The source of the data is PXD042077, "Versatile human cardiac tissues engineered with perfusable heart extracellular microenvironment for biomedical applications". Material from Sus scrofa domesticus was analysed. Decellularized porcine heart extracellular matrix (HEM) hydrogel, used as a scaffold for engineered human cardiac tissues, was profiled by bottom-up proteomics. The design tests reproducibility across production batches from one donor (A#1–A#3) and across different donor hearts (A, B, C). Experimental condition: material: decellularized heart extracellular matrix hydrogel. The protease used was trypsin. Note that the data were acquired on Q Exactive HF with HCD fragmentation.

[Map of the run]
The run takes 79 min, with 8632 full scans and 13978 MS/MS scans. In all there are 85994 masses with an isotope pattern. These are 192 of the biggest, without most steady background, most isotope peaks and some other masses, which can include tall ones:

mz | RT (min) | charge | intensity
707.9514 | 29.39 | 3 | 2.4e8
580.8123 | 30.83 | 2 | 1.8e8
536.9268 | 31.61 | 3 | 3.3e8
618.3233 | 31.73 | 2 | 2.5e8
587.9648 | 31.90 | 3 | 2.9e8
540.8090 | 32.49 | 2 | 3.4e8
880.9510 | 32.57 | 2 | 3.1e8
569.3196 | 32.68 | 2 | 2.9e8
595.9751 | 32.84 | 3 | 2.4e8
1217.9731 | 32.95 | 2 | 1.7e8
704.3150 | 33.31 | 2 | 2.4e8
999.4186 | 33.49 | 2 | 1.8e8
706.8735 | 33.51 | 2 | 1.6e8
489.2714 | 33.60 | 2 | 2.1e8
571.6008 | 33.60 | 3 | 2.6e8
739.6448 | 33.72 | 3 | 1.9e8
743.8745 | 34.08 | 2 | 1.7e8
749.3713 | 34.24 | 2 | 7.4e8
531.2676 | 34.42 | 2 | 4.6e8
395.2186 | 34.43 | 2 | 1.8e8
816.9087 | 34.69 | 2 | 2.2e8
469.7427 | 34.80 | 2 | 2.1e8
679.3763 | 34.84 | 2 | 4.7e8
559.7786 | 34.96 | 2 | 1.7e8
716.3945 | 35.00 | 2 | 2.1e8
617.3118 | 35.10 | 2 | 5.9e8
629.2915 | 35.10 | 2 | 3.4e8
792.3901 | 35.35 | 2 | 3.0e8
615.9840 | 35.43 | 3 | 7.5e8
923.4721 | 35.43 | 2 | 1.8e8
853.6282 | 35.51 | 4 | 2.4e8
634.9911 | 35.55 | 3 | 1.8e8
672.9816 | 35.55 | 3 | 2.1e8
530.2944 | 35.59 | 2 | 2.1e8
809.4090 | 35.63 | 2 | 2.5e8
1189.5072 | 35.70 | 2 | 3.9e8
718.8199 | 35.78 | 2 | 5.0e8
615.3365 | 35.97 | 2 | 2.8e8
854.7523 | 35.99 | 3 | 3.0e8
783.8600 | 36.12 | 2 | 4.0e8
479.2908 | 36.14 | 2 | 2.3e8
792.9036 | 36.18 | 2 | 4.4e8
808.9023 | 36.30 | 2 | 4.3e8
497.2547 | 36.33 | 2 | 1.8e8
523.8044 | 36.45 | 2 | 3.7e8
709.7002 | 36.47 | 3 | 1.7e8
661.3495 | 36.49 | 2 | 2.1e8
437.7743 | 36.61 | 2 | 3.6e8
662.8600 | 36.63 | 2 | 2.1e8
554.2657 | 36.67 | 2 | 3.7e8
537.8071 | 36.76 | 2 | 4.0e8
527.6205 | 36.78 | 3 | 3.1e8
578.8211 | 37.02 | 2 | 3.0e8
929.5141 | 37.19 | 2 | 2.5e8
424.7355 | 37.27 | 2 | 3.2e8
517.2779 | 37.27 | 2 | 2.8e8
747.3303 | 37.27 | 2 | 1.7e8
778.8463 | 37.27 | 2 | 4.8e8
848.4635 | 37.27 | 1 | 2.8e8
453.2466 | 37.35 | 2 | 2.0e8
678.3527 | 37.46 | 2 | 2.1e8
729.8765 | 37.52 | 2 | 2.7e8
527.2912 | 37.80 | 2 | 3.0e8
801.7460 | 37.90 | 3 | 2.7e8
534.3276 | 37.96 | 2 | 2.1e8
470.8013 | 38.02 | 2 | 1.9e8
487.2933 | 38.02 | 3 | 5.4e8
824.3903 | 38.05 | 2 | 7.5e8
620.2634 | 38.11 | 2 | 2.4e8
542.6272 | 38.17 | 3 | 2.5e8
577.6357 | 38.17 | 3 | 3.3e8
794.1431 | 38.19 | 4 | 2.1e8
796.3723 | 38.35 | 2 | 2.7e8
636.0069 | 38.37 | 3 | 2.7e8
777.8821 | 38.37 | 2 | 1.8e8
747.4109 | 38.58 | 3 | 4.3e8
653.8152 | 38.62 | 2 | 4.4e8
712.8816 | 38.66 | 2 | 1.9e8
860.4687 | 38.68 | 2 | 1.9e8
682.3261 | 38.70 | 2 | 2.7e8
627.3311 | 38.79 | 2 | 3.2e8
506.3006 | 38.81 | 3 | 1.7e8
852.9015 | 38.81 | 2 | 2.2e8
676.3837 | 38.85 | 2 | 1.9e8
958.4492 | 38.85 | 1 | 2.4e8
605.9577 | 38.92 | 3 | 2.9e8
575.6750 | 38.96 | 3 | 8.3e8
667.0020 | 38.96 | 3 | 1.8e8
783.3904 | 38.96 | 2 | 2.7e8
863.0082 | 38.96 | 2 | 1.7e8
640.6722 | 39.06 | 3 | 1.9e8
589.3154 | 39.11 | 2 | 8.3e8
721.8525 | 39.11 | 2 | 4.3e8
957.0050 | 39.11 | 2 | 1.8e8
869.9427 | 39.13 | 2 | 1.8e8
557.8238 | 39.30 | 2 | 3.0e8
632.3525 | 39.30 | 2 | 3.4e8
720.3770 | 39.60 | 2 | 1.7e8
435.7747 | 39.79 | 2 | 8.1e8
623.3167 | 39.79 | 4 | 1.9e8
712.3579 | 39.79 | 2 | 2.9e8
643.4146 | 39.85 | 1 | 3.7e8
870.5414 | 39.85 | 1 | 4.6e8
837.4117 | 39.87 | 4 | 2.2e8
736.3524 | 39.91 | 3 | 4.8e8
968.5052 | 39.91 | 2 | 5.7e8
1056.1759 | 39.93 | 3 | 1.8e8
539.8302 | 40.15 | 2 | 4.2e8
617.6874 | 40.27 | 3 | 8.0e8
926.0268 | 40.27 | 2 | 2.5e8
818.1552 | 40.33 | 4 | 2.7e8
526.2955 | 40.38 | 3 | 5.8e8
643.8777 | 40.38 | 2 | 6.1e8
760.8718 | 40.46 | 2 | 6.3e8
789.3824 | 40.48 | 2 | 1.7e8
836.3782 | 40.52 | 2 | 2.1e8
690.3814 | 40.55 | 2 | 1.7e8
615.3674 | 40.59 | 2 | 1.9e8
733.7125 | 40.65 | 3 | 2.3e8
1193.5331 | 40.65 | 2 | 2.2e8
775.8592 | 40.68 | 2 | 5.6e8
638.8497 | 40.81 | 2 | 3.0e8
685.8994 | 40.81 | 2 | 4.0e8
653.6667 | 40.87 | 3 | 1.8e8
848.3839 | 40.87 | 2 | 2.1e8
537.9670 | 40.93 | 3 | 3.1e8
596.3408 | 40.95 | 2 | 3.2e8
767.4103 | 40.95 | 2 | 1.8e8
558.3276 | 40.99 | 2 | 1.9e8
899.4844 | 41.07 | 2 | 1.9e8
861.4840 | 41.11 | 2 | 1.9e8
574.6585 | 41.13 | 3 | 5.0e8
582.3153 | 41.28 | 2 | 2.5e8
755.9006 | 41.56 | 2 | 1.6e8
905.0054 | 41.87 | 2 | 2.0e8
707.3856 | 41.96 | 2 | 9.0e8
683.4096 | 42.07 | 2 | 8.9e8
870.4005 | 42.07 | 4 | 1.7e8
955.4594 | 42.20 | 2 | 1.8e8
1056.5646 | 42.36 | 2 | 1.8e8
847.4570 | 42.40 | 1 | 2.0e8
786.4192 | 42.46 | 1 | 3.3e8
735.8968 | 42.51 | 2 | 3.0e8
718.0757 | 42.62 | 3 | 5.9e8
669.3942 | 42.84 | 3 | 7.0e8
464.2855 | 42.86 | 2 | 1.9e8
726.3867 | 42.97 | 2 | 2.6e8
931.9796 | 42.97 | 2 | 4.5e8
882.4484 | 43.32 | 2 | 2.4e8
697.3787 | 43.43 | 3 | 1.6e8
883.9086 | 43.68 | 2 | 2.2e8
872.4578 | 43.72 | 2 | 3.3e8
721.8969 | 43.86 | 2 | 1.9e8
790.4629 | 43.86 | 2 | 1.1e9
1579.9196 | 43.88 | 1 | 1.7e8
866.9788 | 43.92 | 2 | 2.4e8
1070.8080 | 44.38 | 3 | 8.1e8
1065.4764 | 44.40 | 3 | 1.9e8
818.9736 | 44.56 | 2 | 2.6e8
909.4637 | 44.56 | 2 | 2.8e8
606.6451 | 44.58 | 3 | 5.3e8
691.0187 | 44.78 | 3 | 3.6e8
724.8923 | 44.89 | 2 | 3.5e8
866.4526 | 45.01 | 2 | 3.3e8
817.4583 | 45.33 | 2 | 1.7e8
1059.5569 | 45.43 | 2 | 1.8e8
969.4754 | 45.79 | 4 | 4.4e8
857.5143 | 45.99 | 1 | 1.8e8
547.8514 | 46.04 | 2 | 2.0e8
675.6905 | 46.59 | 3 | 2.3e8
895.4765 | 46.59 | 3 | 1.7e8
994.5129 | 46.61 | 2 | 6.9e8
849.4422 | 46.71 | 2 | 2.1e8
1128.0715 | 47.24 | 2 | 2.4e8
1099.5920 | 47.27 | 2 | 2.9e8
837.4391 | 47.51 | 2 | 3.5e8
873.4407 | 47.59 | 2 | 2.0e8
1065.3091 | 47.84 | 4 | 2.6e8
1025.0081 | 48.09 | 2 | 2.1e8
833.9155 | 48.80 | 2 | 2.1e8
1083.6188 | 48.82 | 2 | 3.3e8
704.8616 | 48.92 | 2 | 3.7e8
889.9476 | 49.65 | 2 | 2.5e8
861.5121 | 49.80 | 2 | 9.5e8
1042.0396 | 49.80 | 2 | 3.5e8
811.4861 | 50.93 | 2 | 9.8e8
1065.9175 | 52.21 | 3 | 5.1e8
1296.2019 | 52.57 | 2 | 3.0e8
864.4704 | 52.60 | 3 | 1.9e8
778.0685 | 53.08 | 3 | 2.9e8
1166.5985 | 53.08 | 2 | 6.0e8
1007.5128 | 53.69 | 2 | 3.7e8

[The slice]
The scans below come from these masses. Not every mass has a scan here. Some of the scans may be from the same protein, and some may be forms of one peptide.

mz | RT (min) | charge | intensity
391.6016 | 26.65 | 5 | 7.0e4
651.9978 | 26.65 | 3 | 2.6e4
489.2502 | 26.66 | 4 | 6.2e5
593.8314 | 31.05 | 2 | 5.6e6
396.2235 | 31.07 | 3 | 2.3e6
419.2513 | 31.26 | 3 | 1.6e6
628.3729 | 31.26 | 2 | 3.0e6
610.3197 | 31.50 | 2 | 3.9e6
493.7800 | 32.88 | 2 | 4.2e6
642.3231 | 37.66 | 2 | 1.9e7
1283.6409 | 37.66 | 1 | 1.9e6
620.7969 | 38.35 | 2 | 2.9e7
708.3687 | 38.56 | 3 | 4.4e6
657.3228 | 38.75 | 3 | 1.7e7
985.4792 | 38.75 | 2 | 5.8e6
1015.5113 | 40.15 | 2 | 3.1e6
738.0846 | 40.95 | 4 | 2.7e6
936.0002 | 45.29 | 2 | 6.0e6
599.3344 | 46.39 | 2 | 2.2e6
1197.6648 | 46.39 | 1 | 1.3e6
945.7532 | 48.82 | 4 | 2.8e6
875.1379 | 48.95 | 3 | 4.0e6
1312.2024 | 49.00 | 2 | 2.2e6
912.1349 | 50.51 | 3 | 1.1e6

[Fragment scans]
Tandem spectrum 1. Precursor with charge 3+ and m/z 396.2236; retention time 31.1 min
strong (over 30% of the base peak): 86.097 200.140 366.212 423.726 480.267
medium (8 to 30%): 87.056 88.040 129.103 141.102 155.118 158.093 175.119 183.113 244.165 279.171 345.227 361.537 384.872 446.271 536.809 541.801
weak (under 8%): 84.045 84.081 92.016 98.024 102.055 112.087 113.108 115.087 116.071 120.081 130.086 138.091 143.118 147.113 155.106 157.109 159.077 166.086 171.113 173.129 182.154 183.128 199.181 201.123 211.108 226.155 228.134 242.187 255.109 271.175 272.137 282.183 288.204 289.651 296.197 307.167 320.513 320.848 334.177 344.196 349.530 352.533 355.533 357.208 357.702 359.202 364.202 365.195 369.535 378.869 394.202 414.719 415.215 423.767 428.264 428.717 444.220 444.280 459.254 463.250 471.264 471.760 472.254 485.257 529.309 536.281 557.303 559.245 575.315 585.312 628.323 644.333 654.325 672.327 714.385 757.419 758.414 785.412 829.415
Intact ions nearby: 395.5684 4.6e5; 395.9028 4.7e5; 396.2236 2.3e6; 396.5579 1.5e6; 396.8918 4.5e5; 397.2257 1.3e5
What each peak is: 175.12 y1 +R; 288.20 y2 +L; 345.23 y3 +G; 446.27 y4 +T; 575.32 y5 +E; 366.21 y6^2 +R; 423.73 y7^2 +D; 480.27 y8^2 +I; 320.51 y8^3; 536.81 y9^2 +L; 228.13 b2 +NL; 157.11 y1-18; 158.09 y1-17; 271.18 y2-17; 428.26 y4-18; 557.30 y5-18; 714.39 y6-17; 357.21 y6-18^2; 357.70 y6-17^2; 829.42 y7-17; 414.72 y7-18^2; 415.22 y7-17^2; 471.26 y8-18^2; 211.11 b2-17; 87.06 a1; 200.14 a2; 143.12 internal-GL-28; 159.08 internal-TG; 171.11 internal-GL; 272.14 internal-DR; 444.22 internal-RETG; 84.05 imm. E-18; 86.10 imm. L/I; 88.04 imm. D; 102.06 imm. E; 112.09 imm. R-17; 320.85 y8^3 iso1
ID: NLIDRETGLR
ID confidence: 99%
Other contenders: none found
Protein: Desmoplakin (DSP, A0A8D1A3U5)

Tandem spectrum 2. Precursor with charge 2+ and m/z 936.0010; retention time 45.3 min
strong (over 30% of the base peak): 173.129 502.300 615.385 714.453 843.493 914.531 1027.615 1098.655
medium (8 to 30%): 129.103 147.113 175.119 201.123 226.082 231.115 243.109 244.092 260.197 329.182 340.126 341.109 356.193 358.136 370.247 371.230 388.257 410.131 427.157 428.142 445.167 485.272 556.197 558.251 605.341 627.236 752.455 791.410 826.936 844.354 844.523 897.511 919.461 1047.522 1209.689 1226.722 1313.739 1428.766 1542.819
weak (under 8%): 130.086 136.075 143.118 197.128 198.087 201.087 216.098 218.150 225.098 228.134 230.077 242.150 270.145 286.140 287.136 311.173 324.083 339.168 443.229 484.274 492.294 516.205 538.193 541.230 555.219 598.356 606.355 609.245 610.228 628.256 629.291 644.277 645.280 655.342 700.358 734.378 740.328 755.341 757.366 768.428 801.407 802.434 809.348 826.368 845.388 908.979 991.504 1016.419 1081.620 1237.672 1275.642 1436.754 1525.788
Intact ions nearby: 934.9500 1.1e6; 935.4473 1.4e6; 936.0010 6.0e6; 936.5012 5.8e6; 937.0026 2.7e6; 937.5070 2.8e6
What each peak is: 147.11 y1 +K; 260.20 y2 +L; 388.26 y3 +Q; 502.30 y4 +N; 615.39 y5 +L; 714.45 y6 +V; 843.49 y7 +E; 914.53 y8 +A; 1027.62 y9 +I; 1098.66 y10 +A; 1226.72 y11 +Q; 1313.74 y12 +S; 1428.77 y13 +D; 1542.82 y14 +N; 201.12 b2 +SI; 329.18 b3 +Q; 443.23 b4 +N; 558.25 b5 +D; 645.28 b6 +S; 129.10 y1-18; 130.09 y1-17; 370.25 y3-18; 371.23 y3-17; 485.27 y4-17; 598.36 y5-17; 897.51 y8-17; 1081.62 y10-17; 1209.69 y11-17; 605.34 y11-17^2; 1525.79 y14-17; 826.94 y15-18^2; 311.17 b3-18; 541.23 b5-17; 628.26 b6-17; 755.34 b7-18; 826.37 b8-18; 173.13 a2; 198.09 internal-SQ-18; 201.09 internal-AE; 216.10 internal-SQ; 228.13 internal-LN; 230.08 internal-ND; 242.15 internal-IQ; 243.11 internal-QN; 287.14 internal-SQA; 356.19 internal-IQN; 358.14 internal-QND; 445.17 internal-QNDS
ID: SIQNDSQAIAEVLNQLK
ID confidence: 99%
Other contenders: none found
Protein: Desmoplakin (DSP, A0A8D1A3U5)

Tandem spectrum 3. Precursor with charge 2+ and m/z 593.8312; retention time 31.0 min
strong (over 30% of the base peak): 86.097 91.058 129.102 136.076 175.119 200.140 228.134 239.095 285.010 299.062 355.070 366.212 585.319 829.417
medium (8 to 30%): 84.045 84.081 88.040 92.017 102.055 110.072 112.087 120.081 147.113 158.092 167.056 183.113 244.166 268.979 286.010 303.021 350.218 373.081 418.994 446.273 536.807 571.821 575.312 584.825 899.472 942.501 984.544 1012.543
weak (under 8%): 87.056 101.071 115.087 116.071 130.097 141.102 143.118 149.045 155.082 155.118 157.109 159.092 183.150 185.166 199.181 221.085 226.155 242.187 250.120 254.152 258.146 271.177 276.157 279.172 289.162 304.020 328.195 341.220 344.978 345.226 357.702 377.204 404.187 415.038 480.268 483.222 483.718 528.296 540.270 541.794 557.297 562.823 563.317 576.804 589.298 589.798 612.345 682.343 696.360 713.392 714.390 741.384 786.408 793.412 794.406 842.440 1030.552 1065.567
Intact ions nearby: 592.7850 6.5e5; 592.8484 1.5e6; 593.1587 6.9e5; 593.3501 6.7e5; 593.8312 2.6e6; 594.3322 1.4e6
The same neutral mass as scan 1, in a different charge state and at about the same time. Shared peaks include that scan's b2, y1, y3, y4, y5, y6^2, y8^2 and y9^2.
What each peak is: 175.12 y1 +R; 345.23 y3 +GL; 446.27 y4 +T; 575.31 y5 +E; 366.21 y6^2 +R; 480.27 y8^2 +ID; 536.81 y9^2 +L; 228.13 b2 +NL; 341.22 b3 +I; 612.35 b5 +DR; 741.38 b6 +E; 842.44 b7 +T; 899.47 b8 +G; 1012.54 b9 +L; 157.11 y1-18; 158.09 y1-17; 271.18 y2-17; 328.20 y3-17; 557.30 y5-18; 714.39 y6-17; 357.70 y6-17^2; 829.42 y7-17; 942.50 y8-17; 528.30 y9-17^2; 87.06 a1; 200.14 a2; 713.39 a6; 984.54 a9; 584.83 prec-18^2; 585.32 prec-17^2; 84.05 imm. E-18; 86.10 imm. L/I; 88.04 imm. D; 102.06 imm. E; 112.09 imm. R-17
ID: NLIDRETGLR
ID confidence: 99%
Other contenders: none found
Protein: Desmoplakin (DSP, A0A8D1A3U5)

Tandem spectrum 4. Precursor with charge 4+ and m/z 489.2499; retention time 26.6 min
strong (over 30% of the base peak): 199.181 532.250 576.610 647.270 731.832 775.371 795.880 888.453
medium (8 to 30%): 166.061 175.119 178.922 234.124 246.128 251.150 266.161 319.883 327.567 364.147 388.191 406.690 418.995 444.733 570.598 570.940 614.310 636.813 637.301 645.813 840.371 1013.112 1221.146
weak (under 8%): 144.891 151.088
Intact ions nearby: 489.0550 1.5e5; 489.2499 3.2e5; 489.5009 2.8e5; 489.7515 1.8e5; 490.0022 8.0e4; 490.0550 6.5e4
What each peak is: 175.12 y1 +R; 532.25 y4 +NNE; 647.27 y5 +D; 775.37 y6 +K; 388.19 y6^2; 888.45 y7 +L; 444.73 y7^2; 645.81 y10^2 +EC[Carbamidomethyl]I; 731.83 y12^2 +GD; 795.88 y13^2 +K; 576.61 y14^3 +H; 614.31 y15^3 +I; 636.81 y10-18^2; 637.30 y10-17^2; 199.18 a2; 251.15 internal-IH; 266.16 internal-HK
ID: IIHKGDEC[Carbamidomethyl]ILKDNNER
ID confidence: 99%
Other contenders: none found
Protein: Desmoplakin (DSP, A0A8D1A3U5)

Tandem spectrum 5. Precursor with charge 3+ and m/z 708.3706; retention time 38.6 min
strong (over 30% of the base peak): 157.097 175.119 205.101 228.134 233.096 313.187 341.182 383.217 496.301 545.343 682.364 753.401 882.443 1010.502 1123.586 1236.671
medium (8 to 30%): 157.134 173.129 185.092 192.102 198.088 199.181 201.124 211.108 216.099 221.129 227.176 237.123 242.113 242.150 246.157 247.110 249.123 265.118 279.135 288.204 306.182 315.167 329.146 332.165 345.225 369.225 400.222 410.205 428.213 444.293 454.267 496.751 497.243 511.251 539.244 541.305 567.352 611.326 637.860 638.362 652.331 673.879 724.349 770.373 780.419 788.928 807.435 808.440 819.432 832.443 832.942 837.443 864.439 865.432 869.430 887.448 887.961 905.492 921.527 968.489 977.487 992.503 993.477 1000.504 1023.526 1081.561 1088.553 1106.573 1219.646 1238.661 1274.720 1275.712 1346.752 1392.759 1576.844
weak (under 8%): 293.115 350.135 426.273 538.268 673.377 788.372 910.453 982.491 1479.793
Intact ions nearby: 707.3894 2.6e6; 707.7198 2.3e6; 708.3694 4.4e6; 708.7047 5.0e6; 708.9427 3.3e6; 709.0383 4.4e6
What each peak is: 175.12 y1 +R; 246.16 y2 +A; 383.22 y3 +H; 496.30 y4 +I; 611.33 y5 +D; 682.36 y6 +A; 753.40 y7 +A; 882.44 y8 +E; 1010.50 y9 +Q; 1123.59 y10 +L; 1236.67 y11 +I; 1392.76 y13 +GV; 1479.79 y14 +S; 1576.84 y15 +P; 788.93 y15^2; 832.44 y16^2 +S; 233.10 b2 +TM; 332.17 b3 +V; 864.44 y8-18; 993.48 y9-17; 496.75 y9-18^2; 497.24 y9-17^2; 1219.65 y11-17; 780.42 y15-17^2; 887.96 y17-17^2; 205.10 a2; 157.10 internal-GV; 185.09 internal-SP; 198.09 internal-QS-18; 199.18 internal-IL-28; 216.10 internal-QS; 227.18 internal-IL; 228.13 internal-VQ; 242.11 internal-PSG; 242.15 internal-LQ; 315.17 internal-VQS; 329.15 internal-QEA; 341.18 internal-PSGV; 454.27 internal-PSGVI; 567.35 internal-PSGVIL; 832.94 y16^2 iso1
ID: TMVQSPSGVILQEAADIHAR
ID confidence: 99%
Other contenders: none found
Protein: Desmoplakin (DSP, A0A8D1A3U5)

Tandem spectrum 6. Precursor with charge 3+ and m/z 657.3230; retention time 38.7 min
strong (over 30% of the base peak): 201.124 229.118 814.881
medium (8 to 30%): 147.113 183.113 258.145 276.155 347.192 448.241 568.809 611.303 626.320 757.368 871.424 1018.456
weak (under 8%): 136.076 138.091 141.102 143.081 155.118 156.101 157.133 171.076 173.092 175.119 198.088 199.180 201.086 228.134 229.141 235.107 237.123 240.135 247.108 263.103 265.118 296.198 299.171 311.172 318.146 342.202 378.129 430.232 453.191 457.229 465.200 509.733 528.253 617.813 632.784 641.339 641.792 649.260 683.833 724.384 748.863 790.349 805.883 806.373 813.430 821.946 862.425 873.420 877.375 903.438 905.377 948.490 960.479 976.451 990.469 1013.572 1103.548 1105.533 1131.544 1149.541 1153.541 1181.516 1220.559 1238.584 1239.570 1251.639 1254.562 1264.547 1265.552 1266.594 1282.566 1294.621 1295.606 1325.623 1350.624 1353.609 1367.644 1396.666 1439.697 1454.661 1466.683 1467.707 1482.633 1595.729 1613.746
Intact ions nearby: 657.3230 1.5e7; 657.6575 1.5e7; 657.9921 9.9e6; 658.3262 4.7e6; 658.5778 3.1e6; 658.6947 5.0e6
What each peak is: 147.11 y1 +K; 276.16 y2 +E; 347.19 y3 +A; 448.24 y4 +T; 611.30 y5 +Y; 724.38 y6 +I; 568.81 y9^2 +RQQ; 1251.64 y10 +D; 626.32 y10^2; 683.83 y11^2 +D; 757.37 y12^2 +F; 814.88 y13^2 +D; 871.42 y14^2 +I; 229.12 b2 +DL; 342.20 b3 +I; 457.23 b4 +D; 258.15 y2-18; 430.23 y4-18; 617.81 y10-17^2; 805.88 y13-18^2; 806.37 y13-17^2; 862.43 y14-18^2; 201.12 a2; 173.09 internal-TA; 201.09 internal-AE; 235.11 internal-DF-28; 237.12 internal-YT-28; 247.11 internal-YT-18; 263.10 internal-DF; 265.12 internal-YT; 378.13 internal-DFD; 465.20 internal-YTAE; 528.25 internal-DRQQ; 136.08 imm. Y
ID: DLIDFDDRQQIYTAEK
ID confidence: 99%
Other contenders: none found
Protein: Desmoplakin (DSP, A0A8D1A3U5)

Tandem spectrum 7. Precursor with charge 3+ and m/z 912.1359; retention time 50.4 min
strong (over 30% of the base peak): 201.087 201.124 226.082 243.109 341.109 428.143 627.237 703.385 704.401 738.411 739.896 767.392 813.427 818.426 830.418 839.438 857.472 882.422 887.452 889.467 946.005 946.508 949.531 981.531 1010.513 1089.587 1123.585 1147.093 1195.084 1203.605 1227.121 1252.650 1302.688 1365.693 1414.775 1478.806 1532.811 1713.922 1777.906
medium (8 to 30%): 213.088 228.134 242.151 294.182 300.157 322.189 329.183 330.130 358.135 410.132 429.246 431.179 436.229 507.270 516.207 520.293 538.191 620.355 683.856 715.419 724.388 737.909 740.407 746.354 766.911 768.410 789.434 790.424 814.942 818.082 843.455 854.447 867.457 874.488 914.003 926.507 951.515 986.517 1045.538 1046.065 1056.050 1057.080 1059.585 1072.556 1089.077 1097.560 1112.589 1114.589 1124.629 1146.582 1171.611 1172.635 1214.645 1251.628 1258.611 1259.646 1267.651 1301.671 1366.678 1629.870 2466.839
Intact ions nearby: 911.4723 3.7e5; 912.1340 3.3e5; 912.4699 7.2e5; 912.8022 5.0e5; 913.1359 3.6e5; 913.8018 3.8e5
Relative to scan 2, this peptide measures about 863.40 Da heavier. Recurring here: scan 2's b2 and b3. Moved by the same mass: scan 2's y1 to 1010.51 (y8 here), y2 to 1123.59 (y9 here), y3 to 1251.63 (y10 here), y4 to 1365.69 (y11 here), y5 to 1478.81 (y12 here).
What each peak is: 322.19 y2 +FR; 436.23 y3 +N; 507.27 y4 +A; 620.36 y5 +L; 767.39 y6 +M[Oxidation]; 882.42 y7 +D; 1010.51 y8 +K; 1123.59 y9 +L; 1251.63 y10 +Q; 1365.69 y11 +N; 1478.81 y12 +L; 739.90 y12^2; 789.43 y13^2 +V; 1777.91 y15 +AE; 889.47 y15^2; 946.01 y16^2 +I; 981.53 y17^2 +A; 1045.54 y18^2 +Q; 1089.08 y19^2 +S; 1146.58 y20^2 +D; 1203.61 y21^2 +N; 1267.65 y22^2 +Q; 201.12 b2 +SI; 329.18 b3 +Q; 946.51 y8-64; 1414.78 y12-64; 1713.92 y15-64; 857.47 y15-64^2; 949.53 y17-64^2; 1057.08 y19-64^2; 1114.59 y20-64^2; 1171.61 y21-64^2; 1195.08 y21-17^2; 1258.61 y22-18^2; 300.16 internal-AEV; 358.14 internal-QND; 1147.09 y20^2 iso1
ID: SIQNDSQAIAEVLNQLKDM[Oxidation]LANFR
ID confidence: 99%
Other contenders: none found
Protein: Desmoplakin (DSP, A0A8D1A3U5)

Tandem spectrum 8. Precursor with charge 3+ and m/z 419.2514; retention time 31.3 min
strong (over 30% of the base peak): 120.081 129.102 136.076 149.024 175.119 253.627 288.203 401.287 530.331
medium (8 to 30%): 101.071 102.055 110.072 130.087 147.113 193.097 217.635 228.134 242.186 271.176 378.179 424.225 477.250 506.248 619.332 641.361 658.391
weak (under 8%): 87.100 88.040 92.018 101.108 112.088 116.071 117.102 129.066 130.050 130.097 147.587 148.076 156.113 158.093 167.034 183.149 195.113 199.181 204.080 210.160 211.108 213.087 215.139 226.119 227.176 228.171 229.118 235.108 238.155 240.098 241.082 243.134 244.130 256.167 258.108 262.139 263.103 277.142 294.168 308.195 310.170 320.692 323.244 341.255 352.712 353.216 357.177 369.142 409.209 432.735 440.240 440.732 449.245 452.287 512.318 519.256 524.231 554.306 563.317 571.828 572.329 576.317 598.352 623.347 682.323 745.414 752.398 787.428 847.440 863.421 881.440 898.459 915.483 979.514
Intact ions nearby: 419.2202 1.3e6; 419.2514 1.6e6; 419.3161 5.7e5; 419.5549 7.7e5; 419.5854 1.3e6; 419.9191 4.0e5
What each peak is: 175.12 y1 +R; 288.20 y2 +L; 401.29 y3 +L; 530.33 y4 +E; 658.39 y5 +Q; 787.43 y6 +E; 915.48 y7 +Q; 571.83 y9^2 +KV; 242.19 b2 +LK; 341.26 b3 +V; 598.35 b5 +QE; 158.09 y1-17; 271.18 y2-17; 512.32 y4-18; 641.36 y5-17; 320.69 y5-18^2; 898.46 y7-17; 449.25 y7-18^2; 563.32 y9-17^2; 323.24 b3-18; 452.29 b4-17; 357.18 internal-VQE; 101.07 imm. Q; 101.11 imm. K; 102.06 imm. E; 112.09 imm. R-17; 572.33 y9^2 iso1
ID: LKVQEQELLR
ID confidence: 99%
Other contenders: none found
Protein: Desmoplakin (DSP, A0A8D1A3U5)

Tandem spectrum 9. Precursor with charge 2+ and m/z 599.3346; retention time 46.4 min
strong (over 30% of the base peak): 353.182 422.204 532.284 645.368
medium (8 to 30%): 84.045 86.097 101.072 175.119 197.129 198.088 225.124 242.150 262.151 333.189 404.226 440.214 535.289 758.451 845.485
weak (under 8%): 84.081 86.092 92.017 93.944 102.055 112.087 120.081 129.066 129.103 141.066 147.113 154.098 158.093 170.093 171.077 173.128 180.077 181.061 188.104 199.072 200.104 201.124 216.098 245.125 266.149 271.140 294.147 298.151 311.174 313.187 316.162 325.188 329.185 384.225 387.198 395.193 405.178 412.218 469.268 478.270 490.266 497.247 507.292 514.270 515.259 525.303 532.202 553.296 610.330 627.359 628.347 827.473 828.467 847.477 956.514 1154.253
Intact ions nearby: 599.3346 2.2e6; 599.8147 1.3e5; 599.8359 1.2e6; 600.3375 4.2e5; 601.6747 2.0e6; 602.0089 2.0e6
What each peak is: 175.12 y1 +R; 262.15 y2 +S; 333.19 y3 +A; 404.23 y4 +A; 532.28 y5 +Q; 645.37 y6 +I; 758.45 y7 +I; 845.49 y8 +S; 225.12 b2 +[Gln->pyro-Glu]-QL; 353.18 b3 +Q; 440.21 b4 +S; 553.30 b5 +I; 158.09 y1-17; 245.13 y2-17; 316.16 y3-17; 387.20 y4-17; 514.27 y5-18; 515.26 y5-17; 627.36 y6-18; 628.35 y6-17; 827.47 y8-18; 956.51 y9-17; 478.27 y9-18^2; 422.20 b4-18; 535.29 b5-18; 84.05 a1; 197.13 a2; 325.19 a3; 412.22 a4; 525.30 a5; 173.13 internal-SI-28; 188.10 internal-QS-28; 198.09 internal-QS-18; 200.10 internal-QA; 201.12 internal-SI; 216.10 internal-QS; 242.15 internal-LQ; 271.14 internal-QAA; 311.17 internal-LQS-18; 313.19 internal-IQA; 329.19 internal-LQS; 384.23 internal-IQAA; 86.10 imm. L/I; 101.07 imm. Q; 112.09 imm. R-17
ID: [Gln->pyro-Glu]-QLQSIIQAASR
ID confidence: 99%
Other contenders: none found
Protein: Desmoplakin (DSP, A0A8D1A3U5)

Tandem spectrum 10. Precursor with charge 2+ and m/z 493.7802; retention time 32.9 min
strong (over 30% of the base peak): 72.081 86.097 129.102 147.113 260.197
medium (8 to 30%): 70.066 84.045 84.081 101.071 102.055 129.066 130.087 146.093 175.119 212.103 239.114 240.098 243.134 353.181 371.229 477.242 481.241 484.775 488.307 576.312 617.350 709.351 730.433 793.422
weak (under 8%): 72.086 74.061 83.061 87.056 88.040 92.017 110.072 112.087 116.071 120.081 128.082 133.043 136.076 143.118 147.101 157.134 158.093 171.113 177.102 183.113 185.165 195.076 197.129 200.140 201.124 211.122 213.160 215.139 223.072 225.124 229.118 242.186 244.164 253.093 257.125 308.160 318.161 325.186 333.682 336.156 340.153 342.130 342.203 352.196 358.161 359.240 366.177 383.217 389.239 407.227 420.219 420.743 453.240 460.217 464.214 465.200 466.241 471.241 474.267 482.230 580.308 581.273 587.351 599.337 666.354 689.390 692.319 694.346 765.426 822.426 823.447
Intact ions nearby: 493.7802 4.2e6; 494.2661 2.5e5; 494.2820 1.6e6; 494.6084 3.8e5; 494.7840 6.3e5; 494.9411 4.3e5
What each peak is: 147.11 y1 +K; 260.20 y2 +L; 389.24 y3 +E; 488.31 y4 +V; 617.35 y5 +E; 730.43 y6 +L; 257.13 b2 +QQ; 129.10 y1-18; 130.09 y1-17; 242.19 y2-18; 371.23 y3-18; 599.34 y5-18; 420.74 y7-18^2; 239.11 b2-18; 240.10 b2-17; 352.20 b3-18; 353.18 b3-17; 481.24 b4-18; 580.31 b5-18; 709.35 b6-18; 101.07 a1; 484.78 prec-18^2; 201.12 internal-EV-28; 215.14 internal-LE-28; 225.12 internal-LE-18; 229.12 internal-EV; 243.13 internal-LE; 342.20 internal-LEV; 358.16 internal-EVE; 471.24 internal-LEVE; 72.08 imm. V; 84.05 imm. E-18; 84.08 imm. K-17; 86.10 imm. L/I; 102.06 imm. E
ID: QQLEVELK
ID confidence: 99%
Other contenders: none found
Protein: Desmoplakin (DSP, A0A8D1A3U5)

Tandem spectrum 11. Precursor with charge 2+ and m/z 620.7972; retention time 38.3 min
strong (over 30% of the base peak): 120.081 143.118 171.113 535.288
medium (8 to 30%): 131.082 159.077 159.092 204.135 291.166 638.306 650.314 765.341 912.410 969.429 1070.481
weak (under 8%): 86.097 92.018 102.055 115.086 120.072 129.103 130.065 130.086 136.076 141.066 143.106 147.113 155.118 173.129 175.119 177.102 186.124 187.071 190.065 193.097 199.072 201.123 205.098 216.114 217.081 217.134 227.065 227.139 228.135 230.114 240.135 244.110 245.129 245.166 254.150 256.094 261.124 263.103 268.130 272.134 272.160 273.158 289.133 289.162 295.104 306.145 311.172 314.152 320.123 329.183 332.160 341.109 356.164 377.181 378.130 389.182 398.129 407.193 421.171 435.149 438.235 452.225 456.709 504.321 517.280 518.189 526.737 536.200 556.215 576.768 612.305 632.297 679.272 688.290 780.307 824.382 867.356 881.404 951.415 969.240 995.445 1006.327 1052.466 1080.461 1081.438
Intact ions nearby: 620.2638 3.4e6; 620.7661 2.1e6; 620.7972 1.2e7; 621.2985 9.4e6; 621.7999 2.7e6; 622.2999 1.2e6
What each peak is: 147.11 y1 +K; 204.14 y2 +G; 291.17 y3 +S; 438.24 y4 +F; 535.29 y5 +P; 650.31 y6 +D; 765.34 y7 +D; 912.41 y8 +F; 456.71 y8^2; 969.43 y9 +G; 1070.48 y10 +T; 171.11 b2 +AV; 272.16 b3 +T; 329.18 b4 +G; 129.10 y1-18; 130.09 y1-17; 186.12 y2-18; 273.16 y3-18; 517.28 y5-18; 951.42 y9-18; 1052.47 y10-18; 526.74 y10-18^2; 576.77 y11-17^2; 254.15 b3-18; 311.17 b4-18; 688.29 b7-18; 143.12 a2; 131.08 internal-TG-28; 141.07 internal-TG-18; 159.08 internal-TG; 173.13 internal-VT-28; 177.10 internal-GF-28; 201.12 internal-VT; 205.10 internal-GF; 217.13 internal-PF-28; 245.13 internal-PF; 263.10 internal-FD; 306.15 internal-TGF; 314.15 internal-PFS-18; 320.12 internal-GFD; 332.16 internal-PFS; 378.13 internal-FDD; 389.18 internal-PFSG; 421.17 internal-TGFD; 435.15 internal-GFDD; 120.08 imm. F
ID: AVTGFDDPFSGK
ID confidence: 99%
Other contenders: none found
Protein: Desmoplakin (DSP, A0A8D1A3U5)
Another precursor seems to contribute: EDGGGWWYNR/2 at m/z 620.26, with 175.12 y1; 289.16 y2; 452.23 y3; 638.31 y4; 824.38 y5; 881.40 y6; 995.45 y8

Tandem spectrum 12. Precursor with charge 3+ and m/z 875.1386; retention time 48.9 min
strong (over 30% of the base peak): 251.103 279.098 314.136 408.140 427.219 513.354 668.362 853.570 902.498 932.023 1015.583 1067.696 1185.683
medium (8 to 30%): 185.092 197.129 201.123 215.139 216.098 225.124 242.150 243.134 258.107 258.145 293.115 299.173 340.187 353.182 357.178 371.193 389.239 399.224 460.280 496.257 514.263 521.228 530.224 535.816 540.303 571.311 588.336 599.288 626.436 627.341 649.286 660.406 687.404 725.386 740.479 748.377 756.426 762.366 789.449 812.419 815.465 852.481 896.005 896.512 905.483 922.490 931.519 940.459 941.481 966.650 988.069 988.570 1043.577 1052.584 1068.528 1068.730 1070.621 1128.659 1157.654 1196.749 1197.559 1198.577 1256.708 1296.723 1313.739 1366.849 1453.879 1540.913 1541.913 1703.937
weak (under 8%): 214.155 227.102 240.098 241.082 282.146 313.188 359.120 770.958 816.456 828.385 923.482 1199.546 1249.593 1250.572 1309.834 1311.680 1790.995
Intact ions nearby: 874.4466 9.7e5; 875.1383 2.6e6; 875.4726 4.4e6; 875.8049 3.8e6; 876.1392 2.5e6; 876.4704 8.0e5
What each peak is: 513.35 y4; 626.44 y5 +I; 740.48 y6 +N; 853.57 y7 +L; 966.65 y8 +L; 1067.70 y9 +T; 1196.75 y10 +E; 1309.83 y11 +L; 1366.85 y12 +G; 1453.88 y13 +S; 1540.91 y14 +S; 770.96 y14^2; 852.48 y15^2 +Y; 1791.00 y16 +S; 896.01 y16^2; 931.52 y17^2 +A; 988.07 y18^2 +L; 279.10 b2 +DY; 408.14 b3 +E; 521.23 b4 +L; 649.29 b5 +Q; 762.37 b6 +L; 1043.58 y19-17^2; 251.10 a2; 258.15 internal-SGL; 313.19 internal-QLA; 353.18 internal-ELQ-18; 371.19 internal-ELQ; 896.51 y16^2 iso1; 932.02 y17^2 iso1; 988.57 y18^2 iso1; 1541.91 y14 iso1
ID: DYELQLASYSSGLETLLNIPIKR
ID confidence: 99%
Other contenders: none found
Protein: Desmoplakin (DSP, A0A8D1A3U5)
Another precursor seems to contribute: SPEILQGSQQELQGLLSQVQALEK/3 at m/z 875.14, with 185.09 b2; 314.14 b3; 389.24 y3; 427.22 b4; 460.28 y4; 540.30 b5; 588.34 y5; 668.36 b6; 687.40 y6; 725.39 b7; 812.42 b8; 815.47 y7; 902.50 y8; 1015.58 y9; 1068.53 b10; 1128.66 y10; 1185.68 y11; 1313.74 y12

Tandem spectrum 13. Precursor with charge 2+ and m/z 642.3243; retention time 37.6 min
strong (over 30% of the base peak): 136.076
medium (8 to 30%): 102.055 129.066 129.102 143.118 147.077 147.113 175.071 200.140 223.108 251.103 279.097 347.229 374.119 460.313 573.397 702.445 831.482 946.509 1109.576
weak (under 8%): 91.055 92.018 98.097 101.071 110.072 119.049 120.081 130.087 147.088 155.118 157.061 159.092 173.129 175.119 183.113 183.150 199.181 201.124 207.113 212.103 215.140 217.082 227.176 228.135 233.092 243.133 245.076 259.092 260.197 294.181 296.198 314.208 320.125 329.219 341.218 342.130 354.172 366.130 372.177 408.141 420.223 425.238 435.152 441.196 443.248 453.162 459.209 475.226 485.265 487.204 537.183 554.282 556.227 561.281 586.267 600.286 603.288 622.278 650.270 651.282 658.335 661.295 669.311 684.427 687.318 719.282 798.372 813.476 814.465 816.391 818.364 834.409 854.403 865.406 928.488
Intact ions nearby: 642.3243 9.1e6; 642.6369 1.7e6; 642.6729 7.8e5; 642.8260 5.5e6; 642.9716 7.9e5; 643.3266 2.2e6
What each peak is: 147.11 y1 +K; 260.20 y2 +L; 347.23 y3 +S; 460.31 y4 +I; 573.40 y5 +I; 702.45 y6 +E; 831.48 y7 +E; 946.51 y8 +D; 1109.58 y9 +Y; 175.07 b2 +SS; 453.16 b4 +YD; 129.10 y1-18; 130.09 y1-17; 329.22 y3-18; 684.43 y6-18; 813.48 y7-18; 157.06 b2-18; 320.13 b3-18; 435.15 b4-18; 147.08 a2; 173.13 internal-IS-28; 183.11 internal-IS-18; 199.18 internal-II-28; 201.12 internal-IS; 215.14 internal-EI-28; 217.08 internal-DE-28; 223.11 internal-SY-28; 227.18 internal-II; 233.09 internal-SY-18; 243.13 internal-EI; 245.08 internal-DE; 251.10 internal-SY; 259.09 internal-EE; 279.10 internal-YD; 296.20 internal-IIS-18; 314.21 internal-IIS; 366.13 internal-SYD; 372.18 internal-EEI; 374.12 internal-DEE; 408.14 internal-YDE; 443.25 internal-EIIS; 487.20 internal-DEEI; 537.18 internal-YDEE; 102.06 imm. E; 136.08 imm. Y
ID: SSYDEEIISLK
ID confidence: 99%
Other contenders: none found
Protein: Desmoplakin (DSP, A0A8D1A3U5)

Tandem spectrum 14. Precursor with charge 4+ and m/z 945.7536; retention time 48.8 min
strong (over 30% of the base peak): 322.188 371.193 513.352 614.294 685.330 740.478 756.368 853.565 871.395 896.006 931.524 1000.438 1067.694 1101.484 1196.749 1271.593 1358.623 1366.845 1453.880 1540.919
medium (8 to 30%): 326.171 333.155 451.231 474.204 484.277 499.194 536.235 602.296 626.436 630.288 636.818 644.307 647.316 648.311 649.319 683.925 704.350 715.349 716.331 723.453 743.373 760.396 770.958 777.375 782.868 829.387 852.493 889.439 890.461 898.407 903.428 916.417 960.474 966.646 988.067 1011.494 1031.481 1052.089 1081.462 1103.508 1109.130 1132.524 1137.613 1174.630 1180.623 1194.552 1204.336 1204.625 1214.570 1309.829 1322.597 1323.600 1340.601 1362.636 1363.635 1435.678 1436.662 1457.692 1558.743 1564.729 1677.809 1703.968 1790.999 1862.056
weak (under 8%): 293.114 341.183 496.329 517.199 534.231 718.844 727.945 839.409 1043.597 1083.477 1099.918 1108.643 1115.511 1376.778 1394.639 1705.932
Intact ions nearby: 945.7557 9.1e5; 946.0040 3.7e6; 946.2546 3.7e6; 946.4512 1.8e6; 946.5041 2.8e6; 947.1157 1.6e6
Against scan 12, the neutral mass is about 1156.59 Da heavier. The peaks in common include scan 12's y13, y14, y14^2, y15^2, y16, y16^2, y17^2 and y18^2. Shifted by that mass: scan 12's b2 to 1435.68 (b12 here), b3 to 1564.73 (b13 here), b4 to 1677.81 (b14 here).
What each peak is: 513.35 y4; 626.44 y5 +I; 740.48 y6 +N; 853.57 y7 +L; 966.65 y8 +L; 1067.69 y9 +T; 1196.75 y10 +E; 1309.83 y11 +L; 1366.85 y12 +G; 683.93 y12^2; 1453.88 y13 +S; 1540.92 y14 +S; 770.96 y14^2; 1703.97 y15 +Y; 852.49 y15^2; 1791.00 y16 +S; 896.01 y16^2; 1862.06 y17 +A; 931.52 y17^2; 988.07 y18^2 +L; 1052.09 y19^2 +Q; 1108.64 y20^2 +L; 371.19 b3 +[Carbamidomethyl]-IAE; 484.28 b4 +L; 644.31 b5 +C[Carbamidomethyl]; 715.35 b6 +A; 829.39 b7 +N; 916.42 b8 +S; 636.82 b11^2 +IKD; 1435.68 b12 +Y; 1564.73 b13 +E; 782.87 b13^2; 1677.81 b14 +L; 839.41 b14^2; 496.33 y4-17; 723.45 y6-17; 898.41 b8-18; 1011.49 b9-18; 293.11 internal-YE; 474.20 internal-AELC[Carbamidomethyl]; 536.24 internal-KDYE
ID: [Carbamidomethyl]-IAELC[Carbamidomethyl]ANSIKDYELQLASYSSGLETLLNIPIKR
ID confidence: 50%
Other contenders: IAE[Carbamidomethyl]LC[Carbamidomethyl]ANSIKDYELQLASYSSGLETLLNIPIKR (10%)
Positional isomers that this scan does not fully resolve.
Protein: Desmoplakin (DSP, A0A8D1A3U5), if the peptide is right

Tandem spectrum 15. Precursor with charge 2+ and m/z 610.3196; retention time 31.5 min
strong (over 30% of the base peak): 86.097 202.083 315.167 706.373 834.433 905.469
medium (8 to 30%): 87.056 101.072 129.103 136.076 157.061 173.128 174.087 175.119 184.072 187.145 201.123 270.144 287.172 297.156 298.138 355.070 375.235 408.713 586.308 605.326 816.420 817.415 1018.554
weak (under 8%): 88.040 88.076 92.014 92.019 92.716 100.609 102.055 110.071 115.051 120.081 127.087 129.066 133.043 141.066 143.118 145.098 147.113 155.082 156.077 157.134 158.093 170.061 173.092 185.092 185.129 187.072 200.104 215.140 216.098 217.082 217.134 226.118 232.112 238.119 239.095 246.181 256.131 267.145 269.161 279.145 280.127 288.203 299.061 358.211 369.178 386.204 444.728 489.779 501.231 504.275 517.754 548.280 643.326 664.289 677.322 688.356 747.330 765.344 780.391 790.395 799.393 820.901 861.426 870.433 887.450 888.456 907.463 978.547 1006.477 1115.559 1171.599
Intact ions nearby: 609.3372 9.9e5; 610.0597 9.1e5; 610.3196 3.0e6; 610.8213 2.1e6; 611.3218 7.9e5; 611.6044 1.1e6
What each peak is: 175.12 y1 +R; 288.20 y2 +L; 375.24 y3 +S; 504.28 y4 +E; 605.33 y5 +T; 706.37 y6 +T; 834.43 y7 +Q; 905.47 y8 +A; 1018.55 y9 +L; 202.08 b2 +NS; 315.17 b3 +L; 386.20 b4 +A; 158.09 y1-17; 358.21 y3-17; 688.36 y6-18; 816.42 y7-18; 408.71 y7-18^2; 444.73 y8-17^2; 184.07 b2-18; 297.16 b3-18; 298.14 b3-17; 369.18 b4-17; 87.06 a1; 174.09 a2; 287.17 a3; 157.13 internal-LA-28; 173.13 internal-SL-28; 185.13 internal-LA; 200.10 internal-AQ; 201.12 internal-SL; 217.08 internal-ES; 86.10 imm. L/I; 101.07 imm. Q; 102.06 imm. E
ID: NSLAQTTESLR
ID confidence: 99%
Other contenders: none found
Protein: Desmoplakin (DSP, A0A8D1A3U5)

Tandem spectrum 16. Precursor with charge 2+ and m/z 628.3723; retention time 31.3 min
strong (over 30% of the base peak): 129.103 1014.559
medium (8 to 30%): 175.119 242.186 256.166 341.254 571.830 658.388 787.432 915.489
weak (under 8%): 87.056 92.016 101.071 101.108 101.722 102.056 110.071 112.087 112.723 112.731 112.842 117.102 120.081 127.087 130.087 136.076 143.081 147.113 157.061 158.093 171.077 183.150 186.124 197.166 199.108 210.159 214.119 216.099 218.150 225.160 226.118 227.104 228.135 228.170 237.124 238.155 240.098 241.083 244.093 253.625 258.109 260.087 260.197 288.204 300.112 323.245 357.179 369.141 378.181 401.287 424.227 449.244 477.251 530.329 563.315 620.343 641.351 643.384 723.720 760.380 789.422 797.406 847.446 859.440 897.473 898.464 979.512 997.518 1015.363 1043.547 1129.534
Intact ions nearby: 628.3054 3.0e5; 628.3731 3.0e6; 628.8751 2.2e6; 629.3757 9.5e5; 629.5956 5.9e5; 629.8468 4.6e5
Same neutral mass as scan 8, in a different charge state and at about the same time. Shared peaks include that scan's y1, y2, y3, y4, y5, y6, y7 and y9^2.
What each peak is: 175.12 y1 +R; 288.20 y2 +L; 401.29 y3 +L; 530.33 y4 +E; 658.39 y5 +Q; 787.43 y6 +E; 915.49 y7 +Q; 1014.56 y8 +V; 571.83 y9^2 +K; 242.19 b2 +LK; 341.25 b3 +V; 158.09 y1-17; 897.47 y7-18; 898.46 y7-17; 449.24 y7-18^2; 563.32 y9-17^2; 225.16 b2-17; 323.25 b3-18; 228.14 internal-VQ; 228.17 internal-KV; 240.10 internal-QE-18; 258.11 internal-QE; 357.18 internal-VQE; 101.07 imm. Q; 101.11 imm. K; 102.06 imm. E; 112.09 imm. R-17
ID: LKVQEQELLR
ID confidence: 99%
Other contenders: none found
Protein: Desmoplakin (DSP, A0A8D1A3U5)

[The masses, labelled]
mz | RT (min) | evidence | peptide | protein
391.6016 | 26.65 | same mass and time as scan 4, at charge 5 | IIHKGDEC[Carbamidomethyl]ILKDNNER | DSP
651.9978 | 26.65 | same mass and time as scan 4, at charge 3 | IIHKGDEC[Carbamidomethyl]ILKDNNER | DSP
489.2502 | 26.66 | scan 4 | IIHKGDEC[Carbamidomethyl]ILKDNNER | DSP
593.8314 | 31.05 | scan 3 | NLIDRETGLR | DSP
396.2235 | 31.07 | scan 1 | NLIDRETGLR | DSP
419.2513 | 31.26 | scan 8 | LKVQEQELLR | DSP
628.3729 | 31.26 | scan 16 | LKVQEQELLR | DSP
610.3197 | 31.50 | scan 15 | NSLAQTTESLR | DSP
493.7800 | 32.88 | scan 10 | QQLEVELK | DSP
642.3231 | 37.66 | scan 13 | SSYDEEIISLK | DSP
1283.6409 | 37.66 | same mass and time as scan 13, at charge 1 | SSYDEEIISLK | DSP
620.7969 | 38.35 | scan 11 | AVTGFDDPFSGK | DSP
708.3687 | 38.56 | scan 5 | TMVQSPSGVILQEAADIHAR | DSP
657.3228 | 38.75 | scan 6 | DLIDFDDRQQIYTAEK | DSP
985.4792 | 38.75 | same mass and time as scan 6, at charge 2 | DLIDFDDRQQIYTAEK | DSP
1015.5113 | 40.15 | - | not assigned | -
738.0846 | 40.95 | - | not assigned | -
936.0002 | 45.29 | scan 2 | SIQNDSQAIAEVLNQLK | DSP
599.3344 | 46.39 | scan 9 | [Gln->pyro-Glu]-QLQSIIQAASR | DSP
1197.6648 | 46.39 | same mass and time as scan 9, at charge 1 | [Gln->pyro-Glu]-QLQSIIQAASR | DSP
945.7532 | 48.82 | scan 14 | [Carbamidomethyl]-IAELC[Carbamidomethyl]ANSIKDYELQLASYSSGLETLLNIPIKR (uncertain) | DSP, if the peptide is right
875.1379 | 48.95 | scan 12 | DYELQLASYSSGLETLLNIPIKR | DSP
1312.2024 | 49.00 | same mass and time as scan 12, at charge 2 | DYELQLASYSSGLETLLNIPIKR | DSP
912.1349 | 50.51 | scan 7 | SIQNDSQAIAEVLNQLKDM[Oxidation]LANFR | DSP

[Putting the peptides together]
- Scans 1, 2, 3, 4, 5, 6, 7, 8, 9, 10, 11, 12, 13, 15 and 16: 13 peptides of Desmoplakin (DSP, A0A8D1A3U5). These scans cover residues 280-290, 484-499, 720-743, 969-1011, 1298-1305, 1362-1372, 1423-1433, 1537-1546, 2085-2112 and 2123-2132 of its 2883 residues. Scan 14 may belong here too.